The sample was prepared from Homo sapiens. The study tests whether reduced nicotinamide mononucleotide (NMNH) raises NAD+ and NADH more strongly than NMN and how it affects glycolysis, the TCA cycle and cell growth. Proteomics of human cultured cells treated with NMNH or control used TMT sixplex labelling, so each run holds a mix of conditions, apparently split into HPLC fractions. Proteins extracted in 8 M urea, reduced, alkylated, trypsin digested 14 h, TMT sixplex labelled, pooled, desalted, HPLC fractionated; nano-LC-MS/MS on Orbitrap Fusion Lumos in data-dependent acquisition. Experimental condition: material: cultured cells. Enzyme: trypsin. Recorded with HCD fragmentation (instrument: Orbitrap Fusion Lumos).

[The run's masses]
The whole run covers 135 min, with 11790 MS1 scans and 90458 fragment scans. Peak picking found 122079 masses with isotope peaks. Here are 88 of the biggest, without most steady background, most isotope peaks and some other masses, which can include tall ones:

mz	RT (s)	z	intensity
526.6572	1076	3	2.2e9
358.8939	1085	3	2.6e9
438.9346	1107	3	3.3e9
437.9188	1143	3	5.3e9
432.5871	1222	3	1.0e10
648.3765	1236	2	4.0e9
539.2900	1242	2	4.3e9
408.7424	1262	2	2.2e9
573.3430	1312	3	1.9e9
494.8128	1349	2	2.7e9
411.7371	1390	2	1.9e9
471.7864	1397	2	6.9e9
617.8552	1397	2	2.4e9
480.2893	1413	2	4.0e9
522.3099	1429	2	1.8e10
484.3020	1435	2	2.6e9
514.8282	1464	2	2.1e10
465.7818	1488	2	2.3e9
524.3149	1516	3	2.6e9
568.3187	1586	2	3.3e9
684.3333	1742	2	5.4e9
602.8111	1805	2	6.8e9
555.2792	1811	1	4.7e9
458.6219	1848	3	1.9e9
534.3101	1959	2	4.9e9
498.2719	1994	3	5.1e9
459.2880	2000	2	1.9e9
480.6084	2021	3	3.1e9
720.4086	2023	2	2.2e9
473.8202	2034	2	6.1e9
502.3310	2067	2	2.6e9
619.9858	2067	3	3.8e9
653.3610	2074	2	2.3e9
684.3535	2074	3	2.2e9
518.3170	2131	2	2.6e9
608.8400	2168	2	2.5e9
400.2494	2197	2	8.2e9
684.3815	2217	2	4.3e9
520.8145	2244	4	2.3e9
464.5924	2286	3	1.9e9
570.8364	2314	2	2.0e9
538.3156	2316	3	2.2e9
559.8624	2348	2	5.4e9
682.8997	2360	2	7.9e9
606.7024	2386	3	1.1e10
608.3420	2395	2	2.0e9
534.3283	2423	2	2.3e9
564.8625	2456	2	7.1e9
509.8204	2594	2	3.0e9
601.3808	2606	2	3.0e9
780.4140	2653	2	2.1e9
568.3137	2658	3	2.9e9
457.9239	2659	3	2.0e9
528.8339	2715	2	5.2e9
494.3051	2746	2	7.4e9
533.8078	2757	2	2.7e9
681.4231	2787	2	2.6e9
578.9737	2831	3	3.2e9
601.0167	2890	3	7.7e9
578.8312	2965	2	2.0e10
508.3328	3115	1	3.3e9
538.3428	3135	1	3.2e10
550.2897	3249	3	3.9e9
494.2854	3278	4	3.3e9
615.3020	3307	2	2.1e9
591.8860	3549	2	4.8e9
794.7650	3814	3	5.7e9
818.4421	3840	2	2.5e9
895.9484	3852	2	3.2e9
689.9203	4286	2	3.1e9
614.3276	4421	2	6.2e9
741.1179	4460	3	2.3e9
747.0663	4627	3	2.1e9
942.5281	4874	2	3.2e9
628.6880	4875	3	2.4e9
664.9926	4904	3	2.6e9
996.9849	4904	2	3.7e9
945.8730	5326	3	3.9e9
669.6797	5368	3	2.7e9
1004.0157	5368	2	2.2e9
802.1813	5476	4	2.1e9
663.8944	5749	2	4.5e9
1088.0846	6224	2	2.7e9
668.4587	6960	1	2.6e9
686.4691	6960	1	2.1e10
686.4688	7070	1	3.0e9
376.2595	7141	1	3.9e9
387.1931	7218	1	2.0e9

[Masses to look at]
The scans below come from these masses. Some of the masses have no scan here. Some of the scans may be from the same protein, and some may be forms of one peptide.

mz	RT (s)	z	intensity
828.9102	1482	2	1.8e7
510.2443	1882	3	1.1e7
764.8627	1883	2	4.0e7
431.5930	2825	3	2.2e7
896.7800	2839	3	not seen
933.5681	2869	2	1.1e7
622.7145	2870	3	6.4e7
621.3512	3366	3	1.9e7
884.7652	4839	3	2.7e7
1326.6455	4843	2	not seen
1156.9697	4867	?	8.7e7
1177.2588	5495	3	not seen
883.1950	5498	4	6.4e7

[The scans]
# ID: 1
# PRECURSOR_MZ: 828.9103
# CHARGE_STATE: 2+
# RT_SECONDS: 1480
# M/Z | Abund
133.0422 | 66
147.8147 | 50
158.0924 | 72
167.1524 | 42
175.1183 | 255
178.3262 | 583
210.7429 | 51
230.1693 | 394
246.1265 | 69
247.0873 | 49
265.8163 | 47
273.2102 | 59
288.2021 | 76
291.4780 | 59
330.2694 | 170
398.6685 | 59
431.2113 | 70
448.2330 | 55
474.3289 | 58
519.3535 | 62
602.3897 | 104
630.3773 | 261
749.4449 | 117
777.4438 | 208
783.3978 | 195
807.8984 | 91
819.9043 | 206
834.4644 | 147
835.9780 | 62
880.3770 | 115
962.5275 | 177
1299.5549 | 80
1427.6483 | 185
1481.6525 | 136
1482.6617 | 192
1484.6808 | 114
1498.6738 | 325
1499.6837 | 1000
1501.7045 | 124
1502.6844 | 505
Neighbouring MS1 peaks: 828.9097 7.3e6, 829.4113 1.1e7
Labelled peaks: 175.1183 y1 +R; 288.2021 y2 +L; 448.2330 y3 +C[Carbamidomethyl]; 880.3770 y7; 1299.5549 y11; 630.3773 b4; 777.4438 b5 +F; 834.4644 b6 +G; 962.5275 b7 +Q; 158.0924 y1-NH3; 431.2113 y3-NH3; 330.2694 a1; 474.3289 a3; 749.4449 a5; 819.9043 p-H2O²⁺; 133.0422 immonium C(cam); 230.1693 intact tag
Best hit: [TMT6plex]-KGSQFGQSC[Carbamidomethyl]C[Carbamidomethyl]LR, probability 0.60 / K[TMT6plex]GSQFGQSC[Carbamidomethyl]C[Carbamidomethyl]LR, probability 0.40
Localization is not certain.
From: Bifunctional glutamate/proline--tRNA ligase (EPRS1, P07814)

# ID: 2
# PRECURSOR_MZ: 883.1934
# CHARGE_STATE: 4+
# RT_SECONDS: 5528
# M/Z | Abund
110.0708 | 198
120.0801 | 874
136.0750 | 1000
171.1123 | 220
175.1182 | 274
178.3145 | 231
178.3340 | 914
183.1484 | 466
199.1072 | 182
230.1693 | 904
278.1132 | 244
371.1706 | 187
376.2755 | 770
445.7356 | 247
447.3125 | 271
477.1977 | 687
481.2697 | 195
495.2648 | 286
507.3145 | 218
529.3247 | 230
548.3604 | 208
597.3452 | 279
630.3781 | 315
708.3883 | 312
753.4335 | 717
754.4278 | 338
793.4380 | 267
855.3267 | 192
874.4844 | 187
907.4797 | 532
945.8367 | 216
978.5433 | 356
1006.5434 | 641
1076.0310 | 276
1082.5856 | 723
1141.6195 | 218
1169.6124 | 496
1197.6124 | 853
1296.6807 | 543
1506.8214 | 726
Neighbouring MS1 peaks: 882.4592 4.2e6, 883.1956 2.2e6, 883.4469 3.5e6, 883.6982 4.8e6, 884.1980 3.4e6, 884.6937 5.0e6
Labelled peaks: 175.1182 y1 +R; 597.3452 y5; 753.4335 y7 +GV; 1082.5856 y10 +SIE; 1197.6124 y11 +D; 1296.6807 y12 +V; 1506.8214 y14 +PI; 630.3781 b4; 793.4380 b5 +Y; 907.4797 b6 +N; 1006.5434 b7 +V; 1169.6124 b8 +Y; 978.5433 y9-NH3; 445.7356 b6-NH3²⁺; 495.2648 b7-NH3²⁺; 1141.6195 a8; 171.1123 int PT-CO; 199.1072 int PT; 278.1132 int YN; 371.1706 int C[Carbamidomethyl]PI; 477.1977 int PTYD; 529.3247 int GNK[TMT6plex]; 110.0708 immonium H; 120.0801 immonium F; 136.0750 immonium Y; 230.1693 intact tag
Best hit: TGNK[TMT6plex]YNVYPTYDFAC[Carbamidomethyl]PIVDSIEGVTHALR, probability 0.90
From: Bifunctional glutamate/proline--tRNA ligase (EPRS1, P07814)

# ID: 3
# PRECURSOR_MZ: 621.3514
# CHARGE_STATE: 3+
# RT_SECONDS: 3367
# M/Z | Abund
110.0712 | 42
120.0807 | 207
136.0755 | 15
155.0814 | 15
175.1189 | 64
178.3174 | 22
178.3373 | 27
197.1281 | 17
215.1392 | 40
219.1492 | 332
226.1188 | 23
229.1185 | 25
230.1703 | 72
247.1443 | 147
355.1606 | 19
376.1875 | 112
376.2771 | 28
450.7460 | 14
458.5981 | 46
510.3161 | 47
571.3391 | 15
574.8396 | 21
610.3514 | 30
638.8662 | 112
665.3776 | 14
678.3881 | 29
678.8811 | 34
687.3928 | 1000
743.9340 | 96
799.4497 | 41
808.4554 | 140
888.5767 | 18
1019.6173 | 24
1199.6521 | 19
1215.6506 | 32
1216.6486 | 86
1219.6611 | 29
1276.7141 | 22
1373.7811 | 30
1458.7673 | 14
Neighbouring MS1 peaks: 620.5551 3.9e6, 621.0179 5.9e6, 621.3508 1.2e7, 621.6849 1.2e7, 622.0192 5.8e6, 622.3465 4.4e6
Labelled peaks: 175.1189 y1 +R; 888.5767 y6; 1019.6173 y7 +M; 510.3161 y7²⁺; 574.8396 y8²⁺ +E; 610.3514 y9²⁺ +A; 1276.7141 y10 +G; 638.8662 y10²⁺; 1373.7811 y11 +P; 687.3928 y11²⁺; 743.9340 y12²⁺ +L; 808.4554 y13²⁺ +E; 247.1443 b2 +FV; 376.1875 b3 +E; 678.3881 y11-H2O²⁺; 678.8811 y11-NH3²⁺; 799.4497 y13-H2O²⁺; 219.1492 a2; 155.0814 int PG; 226.1188 int PGA; 229.1185 int VE; 355.1606 int PGAE; 120.0807 immonium F; 230.1703 intact tag
Best hit: FVELPGAEMGK[TMT6plex]VTVR, probability 0.99
From: Bifunctional glutamate/proline--tRNA ligase (EPRS1, P07814)

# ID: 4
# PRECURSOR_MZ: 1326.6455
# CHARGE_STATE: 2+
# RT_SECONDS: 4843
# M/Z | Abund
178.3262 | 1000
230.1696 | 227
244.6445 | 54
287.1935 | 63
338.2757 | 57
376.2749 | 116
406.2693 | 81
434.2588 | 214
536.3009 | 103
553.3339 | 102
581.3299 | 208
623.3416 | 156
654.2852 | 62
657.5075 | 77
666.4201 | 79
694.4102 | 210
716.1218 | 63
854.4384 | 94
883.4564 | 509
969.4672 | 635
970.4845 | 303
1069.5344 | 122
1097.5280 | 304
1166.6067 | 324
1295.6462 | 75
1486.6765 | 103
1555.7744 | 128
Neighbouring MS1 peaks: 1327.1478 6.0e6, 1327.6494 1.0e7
Labelled peaks: 376.2749 y1 +K[TMT6plex]; 536.3009 y2 +C[Carbamidomethyl]; 623.3416 y3 +S; 883.4564 y5 +PY; 970.4845 y6 +S; 1069.5344 y7 +V; 1166.6067 y8 +P; 1295.6462 y9 +E; 1555.7744 y11 +PY; 287.1935 b1 +[TMT6plex]-G; 434.2588 b2 +F; 581.3299 b3 +F; 694.4102 b4 +I; 854.4384 b5 +C[Carbamidomethyl]; 969.4672 b6 +D; 1097.5280 b7 +Q; 1486.6765 b10 +PYE; 406.2693 a2; 553.3339 a3; 666.4201 a4; 230.1696 intact tag
Best hit: [TMT6plex]-GFFIC[Carbamidomethyl]DQPYEPVSPYSC[Carbamidomethyl]K[TMT6plex], probability 0.99
From: Bifunctional glutamate/proline--tRNA ligase (EPRS1, P07814)

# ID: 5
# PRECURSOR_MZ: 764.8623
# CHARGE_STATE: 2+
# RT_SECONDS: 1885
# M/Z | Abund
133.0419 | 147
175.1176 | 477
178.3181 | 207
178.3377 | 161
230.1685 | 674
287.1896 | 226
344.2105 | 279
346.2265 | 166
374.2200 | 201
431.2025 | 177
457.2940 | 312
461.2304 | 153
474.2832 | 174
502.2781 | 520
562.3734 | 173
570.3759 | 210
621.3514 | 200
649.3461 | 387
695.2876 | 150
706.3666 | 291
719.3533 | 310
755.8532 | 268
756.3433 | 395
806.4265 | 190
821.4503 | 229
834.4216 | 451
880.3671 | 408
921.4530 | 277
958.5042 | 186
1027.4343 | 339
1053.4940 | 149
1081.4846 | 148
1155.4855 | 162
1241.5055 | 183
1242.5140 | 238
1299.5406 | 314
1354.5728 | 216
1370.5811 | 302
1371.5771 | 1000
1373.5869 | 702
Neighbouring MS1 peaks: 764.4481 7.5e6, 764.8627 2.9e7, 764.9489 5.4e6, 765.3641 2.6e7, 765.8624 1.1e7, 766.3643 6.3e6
Labelled peaks: 175.1176 y1 +R; 695.2876 y5; 880.3671 y7 +GQ; 1027.4343 y8 +F; 1155.4855 y9 +Q; 1242.5140 y10 +S; 287.1896 b1 +[TMT6plex]-G; 374.2200 b2 +S; 502.2781 b3 +Q; 649.3461 b4 +F; 706.3666 b5 +G; 834.4216 b6 +Q; 921.4530 b7 +S; 1081.4846 b8 +C[Carbamidomethyl]; 1241.5055 b9 +C[Carbamidomethyl]; 431.2025 y3-NH3; 346.2265 a2; 474.2832 a3; 621.3514 a4; 806.4265 a6; 1053.4940 a8; 755.8532 p-H2O²⁺; 756.3433 p-NH3²⁺; 133.0419 immonium C(cam); 230.1685 intact tag
Best hit: [TMT6plex]-GSQFGQSC[Carbamidomethyl]C[Carbamidomethyl]LR, probability 0.99
From: Bifunctional glutamate/proline--tRNA ligase (EPRS1, P07814)

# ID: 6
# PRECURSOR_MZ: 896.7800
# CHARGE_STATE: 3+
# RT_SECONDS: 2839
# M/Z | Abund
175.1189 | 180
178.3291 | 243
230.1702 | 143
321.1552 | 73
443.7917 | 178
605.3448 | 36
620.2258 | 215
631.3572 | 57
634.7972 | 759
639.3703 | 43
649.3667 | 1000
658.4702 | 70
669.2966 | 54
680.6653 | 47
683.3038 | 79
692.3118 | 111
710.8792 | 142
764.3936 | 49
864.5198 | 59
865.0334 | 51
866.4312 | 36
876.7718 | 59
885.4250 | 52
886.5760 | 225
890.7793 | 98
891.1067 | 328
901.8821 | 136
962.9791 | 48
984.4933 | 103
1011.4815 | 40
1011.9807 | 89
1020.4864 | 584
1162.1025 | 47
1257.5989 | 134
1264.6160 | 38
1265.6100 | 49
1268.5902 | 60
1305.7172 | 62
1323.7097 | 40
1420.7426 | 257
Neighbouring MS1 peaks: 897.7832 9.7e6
Labelled peaks: 175.1189 y1 +R; 649.3667 y5; 764.3936 y6 +D; 1268.5902 y10; 634.7972 y10²⁺; 692.3118 y11²⁺ +N[Deamidated]; 901.8821 y15²⁺; 658.4702 b2 +[TMT6plex]-AK[TMT6plex]; 886.5760 b4 +ID; 443.7917 b4²⁺; 1305.7172 b8; 1420.7426 b9 +N[Deamidated]; 710.8792 b9²⁺; 962.9791 b13²⁺; 1020.4864 b14²⁺ +D; 1257.5989 b18²⁺; 321.1552 y2-NH3; 631.3572 y5-H2O; 683.3038 y11-H2O²⁺; 1011.4815 b14-H2O²⁺; 1011.9807 b14-NH3²⁺; 890.7793 p-H2O³⁺; 891.1067 p-NH3³⁺; 230.1702 intact tag
Best hit: [TMT6plex]-AK[TMT6plex]IDMSSNN[Deamidated]GC[Carbamidomethyl]MRDPTLYR, probability 0.90
From: Bifunctional glutamate/proline--tRNA ligase (EPRS1, P07814)

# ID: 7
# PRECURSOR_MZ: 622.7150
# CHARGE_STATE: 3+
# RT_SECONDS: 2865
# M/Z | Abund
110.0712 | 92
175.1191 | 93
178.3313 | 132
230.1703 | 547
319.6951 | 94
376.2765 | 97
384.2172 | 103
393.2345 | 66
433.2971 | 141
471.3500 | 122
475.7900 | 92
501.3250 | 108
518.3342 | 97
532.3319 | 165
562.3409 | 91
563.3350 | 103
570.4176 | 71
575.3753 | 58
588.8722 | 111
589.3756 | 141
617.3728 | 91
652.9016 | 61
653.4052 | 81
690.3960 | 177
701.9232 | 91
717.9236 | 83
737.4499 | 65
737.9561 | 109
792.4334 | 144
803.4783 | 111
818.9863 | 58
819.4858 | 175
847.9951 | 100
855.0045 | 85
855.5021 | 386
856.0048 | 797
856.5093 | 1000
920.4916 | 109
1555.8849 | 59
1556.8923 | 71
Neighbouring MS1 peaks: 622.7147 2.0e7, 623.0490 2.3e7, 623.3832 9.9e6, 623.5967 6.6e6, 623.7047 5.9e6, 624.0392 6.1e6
Labelled peaks: 376.2765 y1 +K[TMT6plex]; 433.2971 y2 +G; 562.3409 y3 +E; 690.3960 y4 +Q; 803.4783 y5 +I; 737.4499 y9²⁺; 393.2345 b1 +[TMT6plex]-Y; 475.7900 b4²⁺ +AEK[TMT6plex]; 532.3319 b5²⁺ +L; 588.8722 b6²⁺ +I; 652.9016 b7²⁺ +Q; 230.1703 intact tag; 589.3756 b6²⁺ isotope; 653.4052 b7²⁺ isotope; 737.9561 y9²⁺ isotope
Best hit: [TMT6plex]-YAEK[TMT6plex]LIQEGK[TMT6plex], probability 0.99
From: Bifunctional glutamate/proline--tRNA ligase (EPRS1, P07814)

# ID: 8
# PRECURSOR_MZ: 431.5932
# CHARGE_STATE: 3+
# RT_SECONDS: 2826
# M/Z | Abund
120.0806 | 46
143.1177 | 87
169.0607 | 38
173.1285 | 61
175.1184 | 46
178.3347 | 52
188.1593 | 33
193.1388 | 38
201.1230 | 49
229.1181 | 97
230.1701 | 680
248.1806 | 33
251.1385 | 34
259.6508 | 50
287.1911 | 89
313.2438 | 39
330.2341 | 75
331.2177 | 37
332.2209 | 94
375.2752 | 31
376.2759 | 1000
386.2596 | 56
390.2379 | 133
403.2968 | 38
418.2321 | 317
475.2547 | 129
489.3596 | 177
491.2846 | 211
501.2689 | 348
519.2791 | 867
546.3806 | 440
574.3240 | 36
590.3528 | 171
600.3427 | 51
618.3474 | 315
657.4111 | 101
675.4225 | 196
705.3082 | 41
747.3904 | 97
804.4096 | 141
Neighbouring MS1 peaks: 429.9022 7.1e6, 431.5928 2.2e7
Labelled peaks: 376.2759 y1 +K[TMT6plex]; 489.3596 y2 +L; 546.3806 y3 +G; 675.4225 y4 +E; 287.1911 b1 +[TMT6plex]-G; 418.2321 b2 +M; 519.2791 b3 +T; 618.3474 b4 +V; 747.3904 b5 +E; 804.4096 b6 +G; 657.4111 y4-H2O; 501.2689 b3-H2O; 600.3427 b4-H2O; 390.2379 a2; 491.2846 a3; 590.3528 a4; 173.1285 int TV-CO; 201.1230 int TV; 229.1181 int VE; 230.1701 intact tag
Best hit: [TMT6plex]-GMTVEGLK[TMT6plex], probability 0.99
From: Bifunctional glutamate/proline--tRNA ligase (EPRS1, P07814)

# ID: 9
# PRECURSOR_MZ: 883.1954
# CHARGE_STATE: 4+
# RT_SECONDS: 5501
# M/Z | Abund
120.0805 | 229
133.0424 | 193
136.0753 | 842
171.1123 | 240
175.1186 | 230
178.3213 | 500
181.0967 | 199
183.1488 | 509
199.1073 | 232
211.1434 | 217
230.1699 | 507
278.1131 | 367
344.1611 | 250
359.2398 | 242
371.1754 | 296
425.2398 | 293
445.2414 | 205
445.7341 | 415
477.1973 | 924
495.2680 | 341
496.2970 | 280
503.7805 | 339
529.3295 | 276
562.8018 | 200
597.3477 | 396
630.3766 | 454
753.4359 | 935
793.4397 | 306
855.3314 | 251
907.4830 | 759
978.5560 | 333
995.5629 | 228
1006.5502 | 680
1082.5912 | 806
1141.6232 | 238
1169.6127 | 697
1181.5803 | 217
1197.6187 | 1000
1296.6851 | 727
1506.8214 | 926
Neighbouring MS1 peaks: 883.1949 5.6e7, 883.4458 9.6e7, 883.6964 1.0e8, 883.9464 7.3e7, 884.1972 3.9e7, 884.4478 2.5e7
Same precursor as scan 2 and at about the same time. Shared peaks include that scan's b8, y1, y5, y7, y10, y11, y12 and y14.
Labelled peaks: 175.1186 y1 +R; 359.2398 y3 +AL; 496.2970 y4 +H; 597.3477 y5 +T; 753.4359 y7 +GV; 995.5629 y9 +IE; 1082.5912 y10 +S; 1197.6187 y11 +D; 1296.6851 y12 +V; 1506.8214 y14 +PI; 630.3766 b4; 793.4397 b5 +Y; 907.4830 b6 +N; 1006.5502 b7 +V; 503.7805 b7²⁺; 1169.6127 b8 +Y; 445.2414 b6-H2O²⁺; 445.7341 b6-NH3²⁺; 495.2680 b7-NH3²⁺; 978.5560 a7; 1141.6232 a8; 171.1123 int PT-CO; 181.0967 int PT-H2O; 183.1488 int PI-CO; 199.1073 int PT; 211.1434 int PI; 278.1131 int YN; 371.1754 int C[Carbamidomethyl]PI; 425.2398 int PIVD; 477.1973 int PTYD; 529.3295 int GNK[TMT6plex]; 120.0805 immonium F; 133.0424 immonium C(cam); 136.0753 immonium Y; 230.1699 intact tag
Best hit: TGNK[TMT6plex]YNVYPTYDFAC[Carbamidomethyl]PIVDSIEGVTHALR, probability 0.99
From: Bifunctional glutamate/proline--tRNA ligase (EPRS1, P07814)

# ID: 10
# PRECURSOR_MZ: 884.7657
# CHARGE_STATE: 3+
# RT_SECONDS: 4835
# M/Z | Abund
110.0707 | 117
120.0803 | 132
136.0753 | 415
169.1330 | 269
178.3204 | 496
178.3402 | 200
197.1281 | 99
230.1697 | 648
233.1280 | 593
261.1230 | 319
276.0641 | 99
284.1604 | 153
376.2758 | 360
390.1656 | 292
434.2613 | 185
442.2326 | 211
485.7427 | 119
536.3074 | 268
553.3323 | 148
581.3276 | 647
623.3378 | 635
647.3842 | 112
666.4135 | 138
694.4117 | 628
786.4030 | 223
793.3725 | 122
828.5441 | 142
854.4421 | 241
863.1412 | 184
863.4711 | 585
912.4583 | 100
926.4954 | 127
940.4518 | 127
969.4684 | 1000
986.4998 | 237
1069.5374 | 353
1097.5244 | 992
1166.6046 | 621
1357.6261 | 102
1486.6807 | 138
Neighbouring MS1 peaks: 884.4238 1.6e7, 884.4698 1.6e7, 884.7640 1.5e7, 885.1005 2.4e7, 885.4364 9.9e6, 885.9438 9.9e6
The same neutral mass as scan 4, at another charge and at about the same time. Recurring here: scan 4's b6, b7, b10, y1, y2, y3, y7 and y8.
Labelled peaks: 376.2758 y1 +K[TMT6plex]; 536.3074 y2 +C[Carbamidomethyl]; 623.3378 y3 +S; 786.4030 y4 +Y; 442.2326 y5²⁺ +P; 485.7427 y6²⁺ +S; 1069.5374 y7 +V; 1166.6046 y8 +P; 434.2613 b2 +[TMT6plex]-GF; 581.3276 b3 +F; 694.4117 b4 +I; 854.4421 b5 +C[Carbamidomethyl]; 969.4684 b6 +D; 1097.5244 b7 +Q; 1357.6261 b9 +PY; 1486.6807 b10 +E; 553.3323 a3; 666.4135 a4; 169.1330 int PV-CO; 197.1281 int PV; 233.1280 int PY-CO; 261.1230 int PY; 276.0641 int C[Carbamidomethyl]D; 284.1604 int PVS; 390.1656 int PYE; 120.0803 immonium F; 136.0753 immonium Y; 230.1697 intact tag
Best hit: [TMT6plex]-GFFIC[Carbamidomethyl]DQPYEPVSPYSC[Carbamidomethyl]K[TMT6plex], probability 0.99
From: Bifunctional glutamate/proline--tRNA ligase (EPRS1, P07814)

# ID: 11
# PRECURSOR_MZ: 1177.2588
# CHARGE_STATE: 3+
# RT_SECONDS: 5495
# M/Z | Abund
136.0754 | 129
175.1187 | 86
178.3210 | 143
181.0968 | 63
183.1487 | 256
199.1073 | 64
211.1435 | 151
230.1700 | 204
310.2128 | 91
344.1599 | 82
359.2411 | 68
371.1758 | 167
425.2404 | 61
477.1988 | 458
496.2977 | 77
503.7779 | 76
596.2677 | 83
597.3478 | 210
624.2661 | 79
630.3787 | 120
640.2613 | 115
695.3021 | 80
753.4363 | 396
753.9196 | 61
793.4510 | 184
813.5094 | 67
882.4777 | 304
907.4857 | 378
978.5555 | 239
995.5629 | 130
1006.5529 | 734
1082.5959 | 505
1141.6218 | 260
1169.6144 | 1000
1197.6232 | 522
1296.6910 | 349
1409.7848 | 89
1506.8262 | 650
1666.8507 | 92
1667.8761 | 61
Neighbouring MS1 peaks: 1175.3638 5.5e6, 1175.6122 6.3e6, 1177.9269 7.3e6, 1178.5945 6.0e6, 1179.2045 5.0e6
The same neutral mass as scan 9, in a different charge state and at about the same time. Recurring here: scan 9's y4, y5, y7, y9, y10, y11, y12 and y14.
Labelled peaks: 175.1187 y1 +R; 359.2411 y3 +AL; 496.2977 y4 +H; 597.3478 y5 +T; 753.4363 y7 +GV; 882.4777 y8 +E; 995.5629 y9 +I; 1082.5959 y10 +S; 1197.6232 y11 +D; 1296.6910 y12 +V; 1409.7848 y13 +I; 1506.8262 y14 +P; 753.9196 y14²⁺; 1666.8507 y15 +C[Carbamidomethyl]; 630.3787 b4; 793.4510 b5 +Y; 907.4857 b6 +N; 1006.5529 b7 +V; 503.7779 b7²⁺; 1169.6144 b8 +Y; 978.5555 a7; 1141.6218 a8; 181.0968 int PT-H2O; 183.1487 int PI-CO; 199.1073 int PT; 211.1435 int PI; 310.2128 int PIV; 371.1758 int C[Carbamidomethyl]PI; 425.2404 int PIVD; 477.1988 int PTYD; 624.2661 int PTYDF; 695.3021 int PTYDFA; 136.0754 immonium Y; 230.1700 intact tag
Best hit: TGNK[TMT6plex]YNVYPTYDFAC[Carbamidomethyl]PIVDSIEGVTHALR, probability 0.99
From: Bifunctional glutamate/proline--tRNA ligase (EPRS1, P07814)

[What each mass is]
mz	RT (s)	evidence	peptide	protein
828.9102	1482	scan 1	[TMT6plex]-KGSQFGQSC[Carbamidomethyl]C[Carbamidomethyl]LR (site uncertain)	EPRS1
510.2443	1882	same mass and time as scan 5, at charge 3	[TMT6plex]-GSQFGQSC[Carbamidomethyl]C[Carbamidomethyl]LR	EPRS1
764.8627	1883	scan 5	[TMT6plex]-GSQFGQSC[Carbamidomethyl]C[Carbamidomethyl]LR	EPRS1
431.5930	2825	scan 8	[TMT6plex]-GMTVEGLK[TMT6plex]	EPRS1
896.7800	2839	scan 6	[TMT6plex]-AK[TMT6plex]IDMSSNN[Deamidated]GC[Carbamidomethyl]MRDPTLYR	EPRS1
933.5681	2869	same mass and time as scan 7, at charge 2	[TMT6plex]-YAEK[TMT6plex]LIQEGK[TMT6plex]	EPRS1
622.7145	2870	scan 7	[TMT6plex]-YAEK[TMT6plex]LIQEGK[TMT6plex]	EPRS1
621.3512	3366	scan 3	FVELPGAEMGK[TMT6plex]VTVR	EPRS1
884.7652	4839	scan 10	[TMT6plex]-GFFIC[Carbamidomethyl]DQPYEPVSPYSC[Carbamidomethyl]K[TMT6plex]	EPRS1
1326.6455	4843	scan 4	[TMT6plex]-GFFIC[Carbamidomethyl]DQPYEPVSPYSC[Carbamidomethyl]K[TMT6plex]	EPRS1
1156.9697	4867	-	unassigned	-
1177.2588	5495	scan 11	TGNK[TMT6plex]YNVYPTYDFAC[Carbamidomethyl]PIVDSIEGVTHALR	EPRS1
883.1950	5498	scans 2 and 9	TGNK[TMT6plex]YNVYPTYDFAC[Carbamidomethyl]PIVDSIEGVTHALR	EPRS1

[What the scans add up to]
- Scans 1, 2, 3, 4, 5, 6, 7, 8, 9, 10 and 11: 8 peptides of Bifunctional glutamate/proline--tRNA ligase (EPRS1, P07814). These scans cover residues 187-201, 279-288, 328-358, 367-395, 465-472 and 676-693 of its 1512 residues.